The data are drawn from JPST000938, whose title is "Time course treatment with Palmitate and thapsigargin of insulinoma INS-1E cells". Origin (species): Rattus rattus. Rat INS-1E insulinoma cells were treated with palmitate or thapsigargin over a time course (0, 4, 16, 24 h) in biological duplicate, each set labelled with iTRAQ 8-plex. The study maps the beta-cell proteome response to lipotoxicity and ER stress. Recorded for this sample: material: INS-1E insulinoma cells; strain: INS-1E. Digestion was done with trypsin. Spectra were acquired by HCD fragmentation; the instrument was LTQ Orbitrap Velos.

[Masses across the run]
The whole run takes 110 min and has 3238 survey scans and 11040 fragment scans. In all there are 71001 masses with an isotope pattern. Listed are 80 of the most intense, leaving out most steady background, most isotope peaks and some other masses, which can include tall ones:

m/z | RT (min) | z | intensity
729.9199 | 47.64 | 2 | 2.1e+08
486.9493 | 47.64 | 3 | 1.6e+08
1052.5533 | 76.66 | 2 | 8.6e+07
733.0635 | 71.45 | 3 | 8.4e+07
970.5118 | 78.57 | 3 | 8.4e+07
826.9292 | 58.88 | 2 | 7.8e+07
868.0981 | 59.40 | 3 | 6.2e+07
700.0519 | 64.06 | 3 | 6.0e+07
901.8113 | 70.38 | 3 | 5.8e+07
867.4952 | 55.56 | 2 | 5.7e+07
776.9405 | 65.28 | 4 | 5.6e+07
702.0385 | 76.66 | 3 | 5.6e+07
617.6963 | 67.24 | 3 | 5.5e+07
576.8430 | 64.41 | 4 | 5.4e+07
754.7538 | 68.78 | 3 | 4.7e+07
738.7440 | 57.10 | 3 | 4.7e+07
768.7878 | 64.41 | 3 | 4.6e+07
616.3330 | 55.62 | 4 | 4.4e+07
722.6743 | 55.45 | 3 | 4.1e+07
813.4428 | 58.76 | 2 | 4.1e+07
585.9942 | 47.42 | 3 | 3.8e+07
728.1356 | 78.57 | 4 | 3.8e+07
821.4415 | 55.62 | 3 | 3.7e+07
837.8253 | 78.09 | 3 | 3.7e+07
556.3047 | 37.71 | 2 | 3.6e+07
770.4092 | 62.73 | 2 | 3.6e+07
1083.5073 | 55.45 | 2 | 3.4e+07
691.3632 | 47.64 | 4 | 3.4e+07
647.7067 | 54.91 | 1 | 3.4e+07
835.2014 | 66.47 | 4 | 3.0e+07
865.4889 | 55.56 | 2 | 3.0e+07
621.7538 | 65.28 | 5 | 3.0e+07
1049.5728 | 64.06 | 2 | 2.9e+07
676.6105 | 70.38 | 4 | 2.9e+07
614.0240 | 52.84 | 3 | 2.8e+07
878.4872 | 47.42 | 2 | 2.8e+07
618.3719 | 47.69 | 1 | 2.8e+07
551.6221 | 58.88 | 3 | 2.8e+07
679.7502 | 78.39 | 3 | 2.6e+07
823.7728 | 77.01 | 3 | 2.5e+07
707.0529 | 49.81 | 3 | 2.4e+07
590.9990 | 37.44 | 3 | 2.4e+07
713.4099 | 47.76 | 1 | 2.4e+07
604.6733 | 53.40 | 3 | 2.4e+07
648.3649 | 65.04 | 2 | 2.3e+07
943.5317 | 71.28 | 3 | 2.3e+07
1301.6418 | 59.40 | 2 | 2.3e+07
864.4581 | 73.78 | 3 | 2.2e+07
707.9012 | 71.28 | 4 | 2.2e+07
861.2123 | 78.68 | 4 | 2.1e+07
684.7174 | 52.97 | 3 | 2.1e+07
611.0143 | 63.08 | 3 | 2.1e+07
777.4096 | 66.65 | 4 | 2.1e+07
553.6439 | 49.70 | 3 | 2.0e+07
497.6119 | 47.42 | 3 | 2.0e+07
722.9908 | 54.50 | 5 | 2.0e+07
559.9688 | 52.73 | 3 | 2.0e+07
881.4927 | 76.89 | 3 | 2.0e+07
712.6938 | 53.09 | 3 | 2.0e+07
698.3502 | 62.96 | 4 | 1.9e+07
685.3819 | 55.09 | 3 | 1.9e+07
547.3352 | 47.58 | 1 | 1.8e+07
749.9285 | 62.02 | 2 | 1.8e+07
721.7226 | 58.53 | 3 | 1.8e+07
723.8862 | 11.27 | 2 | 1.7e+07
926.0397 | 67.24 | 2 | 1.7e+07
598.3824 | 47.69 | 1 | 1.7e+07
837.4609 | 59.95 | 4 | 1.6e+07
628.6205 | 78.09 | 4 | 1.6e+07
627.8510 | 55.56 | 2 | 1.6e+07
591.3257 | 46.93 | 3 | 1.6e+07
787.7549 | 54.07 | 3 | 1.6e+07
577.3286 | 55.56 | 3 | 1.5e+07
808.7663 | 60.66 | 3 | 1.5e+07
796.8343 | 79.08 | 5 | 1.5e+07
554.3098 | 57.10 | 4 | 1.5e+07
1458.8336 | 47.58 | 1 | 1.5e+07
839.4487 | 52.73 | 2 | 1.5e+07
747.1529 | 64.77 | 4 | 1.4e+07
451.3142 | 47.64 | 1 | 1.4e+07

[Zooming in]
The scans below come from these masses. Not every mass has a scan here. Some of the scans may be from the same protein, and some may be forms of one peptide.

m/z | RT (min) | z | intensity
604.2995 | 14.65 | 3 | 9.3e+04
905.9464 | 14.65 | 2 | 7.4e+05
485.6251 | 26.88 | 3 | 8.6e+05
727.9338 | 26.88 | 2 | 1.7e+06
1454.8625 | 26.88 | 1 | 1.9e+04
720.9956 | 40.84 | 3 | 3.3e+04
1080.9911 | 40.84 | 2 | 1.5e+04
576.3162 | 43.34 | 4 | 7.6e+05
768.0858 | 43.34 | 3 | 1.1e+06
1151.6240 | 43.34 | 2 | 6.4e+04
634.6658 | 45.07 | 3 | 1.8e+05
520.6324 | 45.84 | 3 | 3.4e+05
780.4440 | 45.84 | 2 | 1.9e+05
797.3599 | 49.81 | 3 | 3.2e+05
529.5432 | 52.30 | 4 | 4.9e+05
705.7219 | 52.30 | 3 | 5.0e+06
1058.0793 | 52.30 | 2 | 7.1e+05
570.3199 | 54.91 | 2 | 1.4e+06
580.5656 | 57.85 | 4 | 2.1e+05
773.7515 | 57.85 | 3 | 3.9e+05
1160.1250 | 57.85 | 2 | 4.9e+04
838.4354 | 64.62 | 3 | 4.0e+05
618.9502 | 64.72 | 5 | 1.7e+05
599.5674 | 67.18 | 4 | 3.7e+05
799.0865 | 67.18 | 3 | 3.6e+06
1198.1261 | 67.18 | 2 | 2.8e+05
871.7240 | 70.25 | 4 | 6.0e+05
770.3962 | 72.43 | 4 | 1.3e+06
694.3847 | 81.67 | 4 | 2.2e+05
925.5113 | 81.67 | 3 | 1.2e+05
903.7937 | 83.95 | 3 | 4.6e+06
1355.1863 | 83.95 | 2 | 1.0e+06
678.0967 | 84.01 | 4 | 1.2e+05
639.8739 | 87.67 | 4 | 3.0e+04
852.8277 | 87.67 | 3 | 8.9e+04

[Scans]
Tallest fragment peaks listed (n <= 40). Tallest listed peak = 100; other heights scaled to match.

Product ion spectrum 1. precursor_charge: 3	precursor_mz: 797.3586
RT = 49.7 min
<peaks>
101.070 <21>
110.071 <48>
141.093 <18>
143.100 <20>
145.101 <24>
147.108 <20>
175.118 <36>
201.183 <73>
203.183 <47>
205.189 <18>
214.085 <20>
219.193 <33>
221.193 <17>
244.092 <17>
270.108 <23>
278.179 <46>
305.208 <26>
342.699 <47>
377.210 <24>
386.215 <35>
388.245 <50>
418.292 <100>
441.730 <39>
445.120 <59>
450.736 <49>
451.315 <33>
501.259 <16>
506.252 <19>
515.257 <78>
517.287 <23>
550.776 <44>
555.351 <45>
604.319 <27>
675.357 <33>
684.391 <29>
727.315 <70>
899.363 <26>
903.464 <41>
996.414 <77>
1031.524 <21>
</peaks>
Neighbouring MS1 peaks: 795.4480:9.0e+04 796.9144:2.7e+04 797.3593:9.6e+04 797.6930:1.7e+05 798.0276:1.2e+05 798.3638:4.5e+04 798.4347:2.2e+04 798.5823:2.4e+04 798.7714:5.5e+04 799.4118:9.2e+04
Potential peptides:
1) [iTRAQ8plex]-LHESEEAFM[Oxidation]PGDTC[Carbamidomethyl]QYR: confident, 99%
From: Small membrane A-kinase anchor protein (C9h2orf88, A0ABK0LCK5, Rattus norvegicus)
Peaks accounted for:
b1	418.292
b6^2+	515.257
y8	996.414
y5	727.315
b5^2+	450.736
immonium H	110.071
b3^2+	342.699
b2^2+	278.179
b2	555.351
b7^2+	550.776
b5-18^2+	441.730
y1	175.118
b4^2+	386.215
b3	684.391
whole tag	305.208
y7	899.363
b4-18^2+	377.210
internal PGD	270.108
immonium Q	101.070
b6-18^2+	506.252

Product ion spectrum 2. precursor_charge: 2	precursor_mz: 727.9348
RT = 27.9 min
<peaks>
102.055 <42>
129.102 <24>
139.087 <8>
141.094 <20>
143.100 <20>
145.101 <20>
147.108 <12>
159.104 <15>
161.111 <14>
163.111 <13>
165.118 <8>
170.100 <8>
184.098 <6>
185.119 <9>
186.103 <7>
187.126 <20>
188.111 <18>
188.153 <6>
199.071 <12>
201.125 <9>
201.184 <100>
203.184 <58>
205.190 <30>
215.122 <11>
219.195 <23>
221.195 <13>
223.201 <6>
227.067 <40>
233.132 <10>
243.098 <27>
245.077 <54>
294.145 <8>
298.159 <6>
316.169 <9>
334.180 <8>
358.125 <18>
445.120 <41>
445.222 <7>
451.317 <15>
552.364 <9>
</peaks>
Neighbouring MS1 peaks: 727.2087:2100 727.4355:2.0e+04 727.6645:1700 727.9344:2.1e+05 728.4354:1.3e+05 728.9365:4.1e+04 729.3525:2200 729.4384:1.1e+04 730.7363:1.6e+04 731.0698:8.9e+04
Potential peptides:
1) [Acetyl]-AEDIK[iTRAQ8plex]TK[iTRAQ8plex]: probable, 85%
From: Cytochrome c oxidase subunit 6B1 (Cox6b1, A6JA04, Rattus norvegicus)
Peaks accounted for:
immonium E	102.055
b2	243.098
b3	358.125
y1	451.317
y2	552.364

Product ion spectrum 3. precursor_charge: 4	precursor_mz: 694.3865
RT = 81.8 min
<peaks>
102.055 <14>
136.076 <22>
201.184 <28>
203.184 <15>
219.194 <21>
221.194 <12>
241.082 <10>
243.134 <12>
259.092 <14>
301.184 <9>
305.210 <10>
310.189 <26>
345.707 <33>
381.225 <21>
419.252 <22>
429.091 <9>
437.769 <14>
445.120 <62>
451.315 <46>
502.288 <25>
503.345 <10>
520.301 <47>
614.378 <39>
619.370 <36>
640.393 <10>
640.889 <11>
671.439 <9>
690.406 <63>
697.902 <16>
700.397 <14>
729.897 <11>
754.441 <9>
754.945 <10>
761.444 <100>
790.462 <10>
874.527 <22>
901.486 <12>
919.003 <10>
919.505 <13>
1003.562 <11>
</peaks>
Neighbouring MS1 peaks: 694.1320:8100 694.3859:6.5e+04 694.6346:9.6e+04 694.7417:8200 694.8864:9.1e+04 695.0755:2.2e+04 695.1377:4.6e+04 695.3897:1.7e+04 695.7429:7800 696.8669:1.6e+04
Potential peptides:
1) [iTRAQ8plex]-NTVAAIEEALDVDRM[Oxidation]VLYK[iTRAQ8plex]: confident, 99%
From: ArfGAP with SH3 domain, ankyrin repeat and PH domain 2 (Asap2, A0A8I6GLF1, Rattus norvegicus)
Peaks accounted for:
b5	761.444
b4	690.406
b2	520.301
y1	451.315
y2	614.378
b3	619.370
b2-18	502.288
b6	874.527
b1	419.252
immonium Y	136.076
y9-64^2+	697.902
internal EE	259.092
immonium E	102.055
internal IE	243.134
b14^2+	901.486
b7	1003.562
y9^2+	729.897
whole tag	305.210
internal EE-18	241.082

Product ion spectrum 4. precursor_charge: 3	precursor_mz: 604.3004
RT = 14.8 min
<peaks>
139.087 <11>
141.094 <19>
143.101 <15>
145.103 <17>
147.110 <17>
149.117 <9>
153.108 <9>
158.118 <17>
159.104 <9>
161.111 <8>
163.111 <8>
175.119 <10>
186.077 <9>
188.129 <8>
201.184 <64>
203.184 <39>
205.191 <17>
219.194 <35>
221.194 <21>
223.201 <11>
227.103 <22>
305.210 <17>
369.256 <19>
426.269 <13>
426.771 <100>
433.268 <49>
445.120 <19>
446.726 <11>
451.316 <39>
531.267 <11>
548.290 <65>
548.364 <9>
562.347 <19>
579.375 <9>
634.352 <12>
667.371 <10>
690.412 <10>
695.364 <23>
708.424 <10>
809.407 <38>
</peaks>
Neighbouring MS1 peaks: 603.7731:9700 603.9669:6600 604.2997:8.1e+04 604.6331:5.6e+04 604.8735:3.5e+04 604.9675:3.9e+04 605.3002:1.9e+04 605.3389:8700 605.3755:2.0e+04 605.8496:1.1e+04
Potential peptides:
1) [iTRAQ8plex]-QDFNM[Oxidation]M[Oxidation]EQK[iTRAQ8plex]: confident, 99%
From: Alpha-adducin (Add1, Q63028, Rattus norvegicus)
Peaks accounted for:
b1	433.268
y1	451.316
b4	809.407
b3	695.364
y2-17	562.347
whole tag	305.210
b2-17	531.267
y3-18	690.412
a3	667.371
y2	579.375

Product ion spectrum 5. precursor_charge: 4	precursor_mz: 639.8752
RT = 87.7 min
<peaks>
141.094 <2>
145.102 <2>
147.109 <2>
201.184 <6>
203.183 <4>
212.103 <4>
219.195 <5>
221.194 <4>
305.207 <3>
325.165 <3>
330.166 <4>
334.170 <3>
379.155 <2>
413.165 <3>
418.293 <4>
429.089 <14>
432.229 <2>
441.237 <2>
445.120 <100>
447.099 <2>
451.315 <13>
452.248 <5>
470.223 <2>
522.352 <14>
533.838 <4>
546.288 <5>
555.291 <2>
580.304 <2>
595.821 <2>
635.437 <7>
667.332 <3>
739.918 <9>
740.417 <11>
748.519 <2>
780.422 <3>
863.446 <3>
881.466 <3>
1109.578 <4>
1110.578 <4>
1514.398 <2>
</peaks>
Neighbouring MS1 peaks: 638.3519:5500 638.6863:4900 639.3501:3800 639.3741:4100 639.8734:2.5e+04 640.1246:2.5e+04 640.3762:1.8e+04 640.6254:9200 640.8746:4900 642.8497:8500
Potential peptides:
1) [iTRAQ8plex]-M[Oxidation]QSLTLDVLGTSELLLAK[iTRAQ8plex]: confident, 99%
From: ArfGAP with SH3 domain, ankyrin repeat and PH domain 2 (Asap2, A0A8I6GLF1, Rattus norvegicus)
Peaks accounted for:
y2	522.352
y1	451.315
y3	635.437
b1	452.248
b7 isotope	1110.578
b7	1109.578
internal TLD	330.166
b4	780.422
whole tag	305.207
b5	881.466
b3	667.332
b5-18	863.446
y4	748.519
b2	580.304

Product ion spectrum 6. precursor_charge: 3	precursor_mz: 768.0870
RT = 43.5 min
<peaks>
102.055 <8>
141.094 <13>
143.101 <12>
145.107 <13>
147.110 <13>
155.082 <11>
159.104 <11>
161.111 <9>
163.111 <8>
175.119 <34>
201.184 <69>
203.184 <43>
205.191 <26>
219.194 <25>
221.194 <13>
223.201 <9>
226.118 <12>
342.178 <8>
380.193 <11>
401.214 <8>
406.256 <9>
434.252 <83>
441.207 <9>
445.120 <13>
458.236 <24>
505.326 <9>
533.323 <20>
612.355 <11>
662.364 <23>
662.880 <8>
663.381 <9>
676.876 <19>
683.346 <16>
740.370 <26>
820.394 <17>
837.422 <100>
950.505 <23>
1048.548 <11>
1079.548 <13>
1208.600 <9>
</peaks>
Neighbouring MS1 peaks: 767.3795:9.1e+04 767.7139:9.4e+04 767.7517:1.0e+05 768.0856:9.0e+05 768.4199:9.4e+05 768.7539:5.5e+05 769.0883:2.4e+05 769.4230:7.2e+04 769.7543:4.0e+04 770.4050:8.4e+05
Potential peptides:
1) [iTRAQ8plex]-EVEK[iTRAQ8plex]EELPGPQGPER: confident, 99%
From: NudC domain containing 3 (Nudcd3, A0A8I6A4I4, Rattus norvegicus)
Peaks accounted for:
y8	837.422
b1	434.252
y1	175.119
y7	740.370
y4	458.236
b3	662.364
y9	950.505
b2	533.323
b6^2+	676.876
y8-17	820.394
y6	683.346
y10	1079.548
internal PQ	226.118
internal PGPQ	380.193
b5^2+	612.355
internal PG	155.082
a1	406.256
y4-17	441.207
a2	505.326
y11	1208.600
immonium E	102.055
y3	401.214
y6^2+	342.178

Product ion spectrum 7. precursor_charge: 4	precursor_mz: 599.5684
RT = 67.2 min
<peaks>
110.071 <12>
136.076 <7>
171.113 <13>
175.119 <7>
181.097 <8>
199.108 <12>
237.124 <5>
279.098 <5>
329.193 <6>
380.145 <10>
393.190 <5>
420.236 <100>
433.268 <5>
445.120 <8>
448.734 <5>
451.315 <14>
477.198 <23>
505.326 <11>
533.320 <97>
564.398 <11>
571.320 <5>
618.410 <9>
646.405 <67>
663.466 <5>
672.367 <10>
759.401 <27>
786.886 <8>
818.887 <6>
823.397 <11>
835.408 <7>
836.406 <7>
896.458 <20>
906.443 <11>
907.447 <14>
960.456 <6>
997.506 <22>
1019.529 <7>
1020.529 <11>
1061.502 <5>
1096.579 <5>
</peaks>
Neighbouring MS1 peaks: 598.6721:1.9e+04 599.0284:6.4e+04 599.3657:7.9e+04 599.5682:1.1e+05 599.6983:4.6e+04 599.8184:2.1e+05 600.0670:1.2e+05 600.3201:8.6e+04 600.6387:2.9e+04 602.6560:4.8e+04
Potential peptides:
1) [iTRAQ8plex]-DIILPTYDVTHSTLEAM[Oxidation]R: confident, 99%
From: Protein O-glucosyltransferase 3 (Poglut3, Q566E5, Rattus norvegicus)
Peaks accounted for:
b1	420.236
b2	533.320
b3	646.405
y7-64	759.401
internal PTYD	477.198
y9-64	997.506
y8-64	896.458
internal PT-28	171.113
internal PT	199.108
immonium H	110.071
y7	823.397
a2	505.326
internal TYD	380.145
y6-64	672.367
a3	618.410
internal PT-18	181.097
y14-64^2+	786.886
y1	175.119
immonium Y	136.076
y3-64	329.193
y8	960.456
y14^2+	818.887
y9	1061.502
y10-64	1096.579
internal YD	279.098
y5-64	571.320
y3	393.190

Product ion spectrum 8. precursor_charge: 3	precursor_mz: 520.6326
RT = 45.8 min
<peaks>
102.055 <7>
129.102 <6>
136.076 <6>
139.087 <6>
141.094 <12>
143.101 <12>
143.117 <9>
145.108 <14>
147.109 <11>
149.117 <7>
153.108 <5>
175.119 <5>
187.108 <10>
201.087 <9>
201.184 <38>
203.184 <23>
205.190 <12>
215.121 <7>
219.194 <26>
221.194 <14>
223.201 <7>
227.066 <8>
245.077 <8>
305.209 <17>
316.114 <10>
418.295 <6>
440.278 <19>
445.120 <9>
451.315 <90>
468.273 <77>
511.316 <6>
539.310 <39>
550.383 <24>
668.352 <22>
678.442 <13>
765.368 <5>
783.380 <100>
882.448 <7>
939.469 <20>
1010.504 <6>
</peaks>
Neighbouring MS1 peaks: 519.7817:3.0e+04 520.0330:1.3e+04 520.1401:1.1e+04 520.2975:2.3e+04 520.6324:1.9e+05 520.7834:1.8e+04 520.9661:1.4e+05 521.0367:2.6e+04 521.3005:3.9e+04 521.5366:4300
Potential peptides:
1) [iTRAQ8plex]-YAEDVGAVK[iTRAQ8plex]: confident, 99%
From: CWC25 spliceosome-associated protein homolog (Cwc25, A0A8I5ZK98, Rattus norvegicus)
Peaks accounted for:
b4	783.380
y1	451.315
b1	468.273
b2	539.310
y2	550.383
b3	668.352
b6	939.469
a1	440.278
whole tag	305.209
y4	678.442
internal AED	316.114
internal AE	201.087
internal ED-18	227.066
internal ED	245.077
immonium E	102.055
b5	882.448
a2	511.316
immonium Y	136.076
b7	1010.504
b4-18	765.368

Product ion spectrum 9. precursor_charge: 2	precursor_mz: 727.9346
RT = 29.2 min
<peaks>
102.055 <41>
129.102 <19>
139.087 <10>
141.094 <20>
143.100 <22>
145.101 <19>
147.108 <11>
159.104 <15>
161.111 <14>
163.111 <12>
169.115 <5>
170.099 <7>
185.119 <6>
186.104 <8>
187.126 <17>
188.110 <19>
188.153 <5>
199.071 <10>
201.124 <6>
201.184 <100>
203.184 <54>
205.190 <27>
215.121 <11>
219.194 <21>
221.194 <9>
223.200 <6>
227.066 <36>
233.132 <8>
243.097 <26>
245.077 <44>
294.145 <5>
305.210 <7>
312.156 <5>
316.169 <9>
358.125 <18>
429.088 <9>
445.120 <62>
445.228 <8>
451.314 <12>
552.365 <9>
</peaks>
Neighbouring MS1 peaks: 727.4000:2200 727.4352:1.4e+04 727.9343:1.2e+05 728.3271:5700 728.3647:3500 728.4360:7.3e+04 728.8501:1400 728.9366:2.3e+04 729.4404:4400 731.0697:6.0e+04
Same precursor as scan 2. Recurring here: scan 2's b2, b3, y1 and y2.
Potential peptides:
1) [Acetyl]-AEDIK[iTRAQ8plex]TK[iTRAQ8plex]: probable, 85%
From: Cytochrome c oxidase subunit 6B1 (Cox6b1, A6JA04, Rattus norvegicus)
Peaks accounted for:
immonium E	102.055
b2	243.097
b3	358.125
y1	451.314
y2	552.365
whole tag	305.210

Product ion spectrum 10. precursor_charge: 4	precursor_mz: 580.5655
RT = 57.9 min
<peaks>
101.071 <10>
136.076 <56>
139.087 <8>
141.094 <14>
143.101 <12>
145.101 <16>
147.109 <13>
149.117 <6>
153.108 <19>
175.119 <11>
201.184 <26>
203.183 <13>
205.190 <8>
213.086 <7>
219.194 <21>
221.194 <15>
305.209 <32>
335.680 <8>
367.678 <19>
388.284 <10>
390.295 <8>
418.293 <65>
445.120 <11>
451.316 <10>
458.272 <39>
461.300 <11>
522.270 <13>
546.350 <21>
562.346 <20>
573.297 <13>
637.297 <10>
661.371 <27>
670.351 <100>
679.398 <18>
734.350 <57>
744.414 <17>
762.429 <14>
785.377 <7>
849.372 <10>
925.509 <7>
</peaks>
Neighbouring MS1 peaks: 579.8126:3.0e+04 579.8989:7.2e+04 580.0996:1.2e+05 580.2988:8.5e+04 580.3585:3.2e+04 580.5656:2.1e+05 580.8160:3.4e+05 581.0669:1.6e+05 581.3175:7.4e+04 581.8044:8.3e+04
Potential peptides:
1) [iTRAQ8plex]-LQDTYK[iTRAQ8plex]LDPDM[Oxidation]ISR: confident, 99%
From: procollagen-proline 4-dioxygenase (P4ha2, A0A8I6ASK1, Rattus norvegicus)
Peaks accounted for:
y6-64	670.351
b1	418.293
y6	734.350
immonium Y	136.076
y4-64	458.272
whole tag	305.209
b2	546.350
y6^2+	367.678
b6^2+	679.398
b4-18	744.414
b4	762.429
y4	522.270
y5-64	573.297
y1	175.119
immonium Q	101.071
y5	637.297
y7	849.372
y6-64^2+	335.680
y7-64	785.377
internal DP	213.086

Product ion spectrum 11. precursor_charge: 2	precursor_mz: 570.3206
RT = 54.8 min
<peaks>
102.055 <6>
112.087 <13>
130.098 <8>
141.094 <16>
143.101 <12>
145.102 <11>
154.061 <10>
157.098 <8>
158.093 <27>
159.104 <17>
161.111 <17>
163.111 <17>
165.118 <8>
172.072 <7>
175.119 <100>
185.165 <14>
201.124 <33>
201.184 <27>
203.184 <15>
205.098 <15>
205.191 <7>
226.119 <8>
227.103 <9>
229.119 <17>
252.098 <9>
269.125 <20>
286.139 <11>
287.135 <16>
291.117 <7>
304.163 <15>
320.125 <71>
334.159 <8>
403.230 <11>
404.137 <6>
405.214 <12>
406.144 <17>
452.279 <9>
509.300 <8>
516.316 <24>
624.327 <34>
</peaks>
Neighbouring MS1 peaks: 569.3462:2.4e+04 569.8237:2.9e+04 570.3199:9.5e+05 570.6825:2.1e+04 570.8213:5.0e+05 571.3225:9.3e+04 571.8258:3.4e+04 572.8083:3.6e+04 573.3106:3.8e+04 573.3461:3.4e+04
Potential peptides:
1) [iTRAQ8plex]-FGDIVER: confident, 99%
From: DNA-directed RNA polymerase subunit (Polr3a, A0ABK0KWI8, Rattus norvegicus)
Peaks accounted for:
y1	175.119
b3	624.327
y1-17	158.093
y4	516.316
y2-17	287.135
y2	304.163
immonium R-17	112.087
y3	403.230
internal GDI	286.139
b1	452.279
b2	509.300
immonium E	102.055

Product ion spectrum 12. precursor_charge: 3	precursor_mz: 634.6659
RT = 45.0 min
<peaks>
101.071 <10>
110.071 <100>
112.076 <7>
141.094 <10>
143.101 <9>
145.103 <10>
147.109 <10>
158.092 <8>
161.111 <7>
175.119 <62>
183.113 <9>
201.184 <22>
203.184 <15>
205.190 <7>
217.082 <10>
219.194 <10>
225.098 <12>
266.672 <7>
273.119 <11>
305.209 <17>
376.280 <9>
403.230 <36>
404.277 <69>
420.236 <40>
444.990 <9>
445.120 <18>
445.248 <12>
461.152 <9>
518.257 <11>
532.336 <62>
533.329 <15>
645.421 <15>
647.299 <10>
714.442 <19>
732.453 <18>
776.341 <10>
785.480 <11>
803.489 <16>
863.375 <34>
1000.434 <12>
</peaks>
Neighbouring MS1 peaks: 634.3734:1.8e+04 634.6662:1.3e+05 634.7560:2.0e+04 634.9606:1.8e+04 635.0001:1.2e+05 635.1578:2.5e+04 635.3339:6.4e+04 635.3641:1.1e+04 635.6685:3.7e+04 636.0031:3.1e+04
Potential peptides:
1) [iTRAQ8plex]-VQISAVHSEEDIDR: confident, 99%
From: Glycine C-acetyltransferase (Gcat, A0ABK0M2J0, Rattus norvegicus)
Peaks accounted for:
immonium H	110.071
b1	404.277
y1	175.119
b2	532.336
y3	403.230
y7	863.375
b4-18	714.442
b4	732.453
whole tag	305.209
b5	803.489
b3	645.421
internal HS	225.098
y8	1000.434
b5-18	785.480
y2-17	273.119
y4	518.257
immonium Q	101.071
internal SE	217.082
y5	647.299
y6	776.341
internal SEED	461.152
y1-17	158.092

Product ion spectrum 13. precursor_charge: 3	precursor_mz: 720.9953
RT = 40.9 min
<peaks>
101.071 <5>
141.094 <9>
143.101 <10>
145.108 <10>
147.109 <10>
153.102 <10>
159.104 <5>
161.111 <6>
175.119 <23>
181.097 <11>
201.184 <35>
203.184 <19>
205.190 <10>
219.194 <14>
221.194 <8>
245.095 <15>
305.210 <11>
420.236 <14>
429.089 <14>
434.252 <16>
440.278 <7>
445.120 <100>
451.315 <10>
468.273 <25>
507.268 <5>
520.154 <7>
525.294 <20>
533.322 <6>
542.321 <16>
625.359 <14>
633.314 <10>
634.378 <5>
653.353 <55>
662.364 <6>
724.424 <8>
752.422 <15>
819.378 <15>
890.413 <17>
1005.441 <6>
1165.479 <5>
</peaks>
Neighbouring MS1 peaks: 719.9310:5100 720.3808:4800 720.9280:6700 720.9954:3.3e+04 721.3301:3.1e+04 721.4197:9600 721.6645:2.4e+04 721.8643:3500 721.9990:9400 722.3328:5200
Potential peptides:
1) [iTRAQ8plex]-YGQVPM[Oxidation]C[Carbamidomethyl]DAGEQC[Carbamidomethyl]AVR: confident, 99%
From: Cocaine- and amphetamine-regulated transcript protein (Cartpt, P49192, Rattus norvegicus)
Peaks accounted for:
b3	653.353
b1	468.273
y1	175.119
b2	525.294
y8	890.413
b4	752.422
y7	819.378
a3	625.359
whole tag	305.210
y5	633.314
a4	724.424
a1	440.278
internal PM[Oxidation]C[Carbamidomethyl]D	520.154
y9	1005.441
immonium Q	101.071
y10	1165.479

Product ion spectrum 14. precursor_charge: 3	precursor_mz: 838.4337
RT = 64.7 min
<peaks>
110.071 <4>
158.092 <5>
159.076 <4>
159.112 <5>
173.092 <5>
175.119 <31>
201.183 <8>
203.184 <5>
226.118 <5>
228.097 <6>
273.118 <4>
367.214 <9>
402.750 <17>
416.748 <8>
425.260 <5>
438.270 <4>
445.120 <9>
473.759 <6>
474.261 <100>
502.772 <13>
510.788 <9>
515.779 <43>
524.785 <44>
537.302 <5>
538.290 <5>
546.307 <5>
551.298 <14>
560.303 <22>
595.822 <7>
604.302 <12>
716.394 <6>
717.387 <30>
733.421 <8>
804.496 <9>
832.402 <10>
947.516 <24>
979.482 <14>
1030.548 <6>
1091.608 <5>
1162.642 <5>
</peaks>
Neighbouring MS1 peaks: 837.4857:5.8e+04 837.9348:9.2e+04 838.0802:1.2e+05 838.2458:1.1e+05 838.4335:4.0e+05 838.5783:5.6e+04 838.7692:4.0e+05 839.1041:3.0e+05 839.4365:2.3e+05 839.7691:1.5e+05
Potential peptides:
1) [iTRAQ8plex]-RGTGGVDTAATGSVFDISNLDR: confident, 99%
From: a variant or close relative of Creatine kinase U-type, mitochondrial (Ckmt1, P25809, Rattus norvegicus)
Peaks accounted for:
b7^2+	474.261
b8^2+	524.785
b8-18^2+	515.779
y1	175.119
y6	717.387
b7	947.516
b9^2+	560.303
y8	979.482
b9-18^2+	551.298
y5	604.302
b5^2+	367.214
b6^2+	416.748
b5	733.421
b10^2+	595.822
b5-17	716.394
b8-18	1030.548
y1-17	158.092
internal TA	173.092
y2-17	273.118
internal GT	159.076

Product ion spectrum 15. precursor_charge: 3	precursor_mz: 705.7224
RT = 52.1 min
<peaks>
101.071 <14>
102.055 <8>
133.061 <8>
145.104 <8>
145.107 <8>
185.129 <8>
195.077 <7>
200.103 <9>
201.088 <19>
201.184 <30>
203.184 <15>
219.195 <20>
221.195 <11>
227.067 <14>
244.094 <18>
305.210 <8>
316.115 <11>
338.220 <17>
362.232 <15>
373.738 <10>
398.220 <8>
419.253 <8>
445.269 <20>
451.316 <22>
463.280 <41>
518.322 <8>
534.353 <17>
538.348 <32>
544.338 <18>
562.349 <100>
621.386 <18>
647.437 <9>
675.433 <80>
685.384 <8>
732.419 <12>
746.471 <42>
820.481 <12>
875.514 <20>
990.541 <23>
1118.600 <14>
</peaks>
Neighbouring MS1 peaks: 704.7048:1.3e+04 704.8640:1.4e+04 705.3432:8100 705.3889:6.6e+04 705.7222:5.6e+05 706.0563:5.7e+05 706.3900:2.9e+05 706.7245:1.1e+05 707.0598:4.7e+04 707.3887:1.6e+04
Potential peptides:
1) [iTRAQ8plex]-GTVLAEDQLAQM[Oxidation]SK[iTRAQ8plex]: confident, 99%
From: Vacuolar-sorting protein SNF8 (Snf8, Q5RK19, Rattus norvegicus)
Peaks accounted for:
b3	562.349
b4	675.433
b5	746.471
b2	463.280
y2	538.348
b7	990.541
y1	451.316
b6	875.514
b2-18	445.269
internal AE	201.088
y3-64	621.386
internal DQ	244.094
b3-18	544.338
a3	534.353
b1	362.232
immonium Q	101.071
b8	1118.600
y5-64	820.481
internal AED	316.115
internal AQ	200.103
a4	647.437
y3	685.384
internal LA	185.129
y4-18^2+	398.220
whole tag	305.210
immonium E	102.055

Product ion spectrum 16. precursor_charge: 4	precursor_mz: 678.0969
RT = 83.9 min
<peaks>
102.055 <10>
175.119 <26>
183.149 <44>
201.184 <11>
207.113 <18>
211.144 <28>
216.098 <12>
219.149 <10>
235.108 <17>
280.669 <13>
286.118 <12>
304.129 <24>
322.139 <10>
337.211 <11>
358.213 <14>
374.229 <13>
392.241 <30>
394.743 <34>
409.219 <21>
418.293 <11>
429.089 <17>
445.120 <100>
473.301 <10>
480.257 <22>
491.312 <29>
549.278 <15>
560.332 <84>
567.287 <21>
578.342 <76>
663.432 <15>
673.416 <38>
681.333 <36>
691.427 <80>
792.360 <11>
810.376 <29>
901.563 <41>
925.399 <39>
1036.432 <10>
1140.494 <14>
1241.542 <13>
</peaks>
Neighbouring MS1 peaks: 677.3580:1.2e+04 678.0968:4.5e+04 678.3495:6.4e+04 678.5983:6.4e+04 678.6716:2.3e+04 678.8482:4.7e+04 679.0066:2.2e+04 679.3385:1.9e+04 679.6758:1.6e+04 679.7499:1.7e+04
Potential peptides:
1) [iTRAQ8plex]-SVSLPIFSSFVTSQDENSASFR: confident, 99%
From: RCG49771 (rCG_49771, A6K4H7, Rattus norvegicus)
Peaks accounted for:
b3-18	560.332
b4	691.427
b3	578.342
internal LP-28	183.149
b6	901.563
y8	925.399
b4-18	673.416
y6	681.333
b1	392.241
b2	491.312
y7	810.376
internal LP	211.144
y1	175.119
internal FSS-18	304.129
y4	480.257
y5	567.287
y3	409.219
internal FS-28	207.113
internal FS	235.108
a4	663.432
y5-18	549.278
internal PIF	358.213
y10	1140.494
y11	1241.542
internal SQ	216.098
y7-18	792.360
y9-17	1036.432
b2-18	473.301
internal FSS	322.139
immonium E	102.055

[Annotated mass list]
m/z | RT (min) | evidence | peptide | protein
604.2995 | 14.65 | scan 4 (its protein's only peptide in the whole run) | [iTRAQ8plex]-QDFNM[Oxidation]M[Oxidation]EQK[iTRAQ8plex] | Add1 (rests on one peptide)
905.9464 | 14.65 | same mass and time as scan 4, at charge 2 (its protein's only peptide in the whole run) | [iTRAQ8plex]-QDFNM[Oxidation]M[Oxidation]EQK[iTRAQ8plex] | Add1 (rests on one peptide)
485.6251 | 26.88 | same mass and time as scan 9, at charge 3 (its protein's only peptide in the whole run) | [Acetyl]-AEDIK[iTRAQ8plex]TK[iTRAQ8plex] | Cox6b1 (rests on one peptide)
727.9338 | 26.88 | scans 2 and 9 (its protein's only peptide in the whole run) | [Acetyl]-AEDIK[iTRAQ8plex]TK[iTRAQ8plex] | Cox6b1 (rests on one peptide)
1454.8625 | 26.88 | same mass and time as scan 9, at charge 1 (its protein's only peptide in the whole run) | [Acetyl]-AEDIK[iTRAQ8plex]TK[iTRAQ8plex] | Cox6b1 (rests on one peptide)
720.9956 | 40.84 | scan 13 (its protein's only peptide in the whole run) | [iTRAQ8plex]-YGQVPM[Oxidation]C[Carbamidomethyl]DAGEQC[Carbamidomethyl]AVR | Cartpt (rests on one peptide)
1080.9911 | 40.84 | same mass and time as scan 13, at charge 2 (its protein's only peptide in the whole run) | [iTRAQ8plex]-YGQVPM[Oxidation]C[Carbamidomethyl]DAGEQC[Carbamidomethyl]AVR | Cartpt (rests on one peptide)
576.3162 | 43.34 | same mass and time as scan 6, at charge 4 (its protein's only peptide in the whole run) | [iTRAQ8plex]-EVEK[iTRAQ8plex]EELPGPQGPER | Nudcd3 (rests on one peptide)
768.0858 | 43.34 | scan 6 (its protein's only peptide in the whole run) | [iTRAQ8plex]-EVEK[iTRAQ8plex]EELPGPQGPER | Nudcd3 (rests on one peptide)
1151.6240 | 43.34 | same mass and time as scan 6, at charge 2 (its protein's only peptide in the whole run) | [iTRAQ8plex]-EVEK[iTRAQ8plex]EELPGPQGPER | Nudcd3 (rests on one peptide)
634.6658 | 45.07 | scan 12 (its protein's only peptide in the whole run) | [iTRAQ8plex]-VQISAVHSEEDIDR | Gcat (rests on one peptide)
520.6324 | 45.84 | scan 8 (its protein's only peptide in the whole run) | [iTRAQ8plex]-YAEDVGAVK[iTRAQ8plex] | Cwc25 (rests on one peptide)
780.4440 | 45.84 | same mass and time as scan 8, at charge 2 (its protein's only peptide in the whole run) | [iTRAQ8plex]-YAEDVGAVK[iTRAQ8plex] | Cwc25 (rests on one peptide)
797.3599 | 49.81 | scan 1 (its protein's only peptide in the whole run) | [iTRAQ8plex]-LHESEEAFM[Oxidation]PGDTC[Carbamidomethyl]QYR | C9h2orf88 (rests on one peptide)
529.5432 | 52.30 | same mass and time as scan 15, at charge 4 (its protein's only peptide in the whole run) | [iTRAQ8plex]-GTVLAEDQLAQM[Oxidation]SK[iTRAQ8plex] | Snf8 (rests on one peptide)
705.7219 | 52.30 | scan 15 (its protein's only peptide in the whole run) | [iTRAQ8plex]-GTVLAEDQLAQM[Oxidation]SK[iTRAQ8plex] | Snf8 (rests on one peptide)
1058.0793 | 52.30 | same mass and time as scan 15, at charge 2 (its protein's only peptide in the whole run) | [iTRAQ8plex]-GTVLAEDQLAQM[Oxidation]SK[iTRAQ8plex] | Snf8 (rests on one peptide)
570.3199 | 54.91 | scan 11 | [iTRAQ8plex]-FGDIVER | Polr3a
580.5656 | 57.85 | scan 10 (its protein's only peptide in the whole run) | [iTRAQ8plex]-LQDTYK[iTRAQ8plex]LDPDM[Oxidation]ISR | P4ha2 (rests on one peptide)
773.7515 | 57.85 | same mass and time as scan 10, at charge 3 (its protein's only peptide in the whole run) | [iTRAQ8plex]-LQDTYK[iTRAQ8plex]LDPDM[Oxidation]ISR | P4ha2 (rests on one peptide)
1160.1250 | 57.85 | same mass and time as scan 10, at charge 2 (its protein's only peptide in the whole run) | [iTRAQ8plex]-LQDTYK[iTRAQ8plex]LDPDM[Oxidation]ISR | P4ha2 (rests on one peptide)
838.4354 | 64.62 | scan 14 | [iTRAQ8plex]-RGTGGVDTAATGSVFDISNLDR | a variant or close relative of Ckmt1
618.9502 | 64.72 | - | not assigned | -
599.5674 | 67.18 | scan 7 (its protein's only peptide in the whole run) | [iTRAQ8plex]-DIILPTYDVTHSTLEAM[Oxidation]R | Poglut3 (rests on one peptide)
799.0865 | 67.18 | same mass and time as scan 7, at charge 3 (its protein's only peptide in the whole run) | [iTRAQ8plex]-DIILPTYDVTHSTLEAM[Oxidation]R | Poglut3 (rests on one peptide)
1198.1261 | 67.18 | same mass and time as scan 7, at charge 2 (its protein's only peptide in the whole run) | [iTRAQ8plex]-DIILPTYDVTHSTLEAM[Oxidation]R | Poglut3 (rests on one peptide)
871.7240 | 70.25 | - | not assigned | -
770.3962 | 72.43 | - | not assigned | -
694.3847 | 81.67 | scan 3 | [iTRAQ8plex]-NTVAAIEEALDVDRM[Oxidation]VLYK[iTRAQ8plex] | Asap2
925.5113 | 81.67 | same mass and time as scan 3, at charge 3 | [iTRAQ8plex]-NTVAAIEEALDVDRM[Oxidation]VLYK[iTRAQ8plex] | Asap2
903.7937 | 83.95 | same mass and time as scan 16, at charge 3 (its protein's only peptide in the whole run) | [iTRAQ8plex]-SVSLPIFSSFVTSQDENSASFR | RCG49771 (A6K4H7) (rests on one peptide)
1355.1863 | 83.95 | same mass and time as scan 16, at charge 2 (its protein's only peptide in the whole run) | [iTRAQ8plex]-SVSLPIFSSFVTSQDENSASFR | RCG49771 (A6K4H7) (rests on one peptide)
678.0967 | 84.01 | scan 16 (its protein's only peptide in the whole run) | [iTRAQ8plex]-SVSLPIFSSFVTSQDENSASFR | RCG49771 (A6K4H7) (rests on one peptide)
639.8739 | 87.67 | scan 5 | [iTRAQ8plex]-M[Oxidation]QSLTLDVLGTSELLLAK[iTRAQ8plex] | Asap2
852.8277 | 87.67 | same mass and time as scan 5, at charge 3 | [iTRAQ8plex]-M[Oxidation]QSLTLDVLGTSELLLAK[iTRAQ8plex] | Asap2

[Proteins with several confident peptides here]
- Scans 3 and 5: 2 peptides of ArfGAP with SH3 domain, ankyrin repeat and PH domain 2 (Asap2, A0A8I6GLF1, Rattus norvegicus). These scans cover residues 35-53 and 476-493 of its 1003 residues.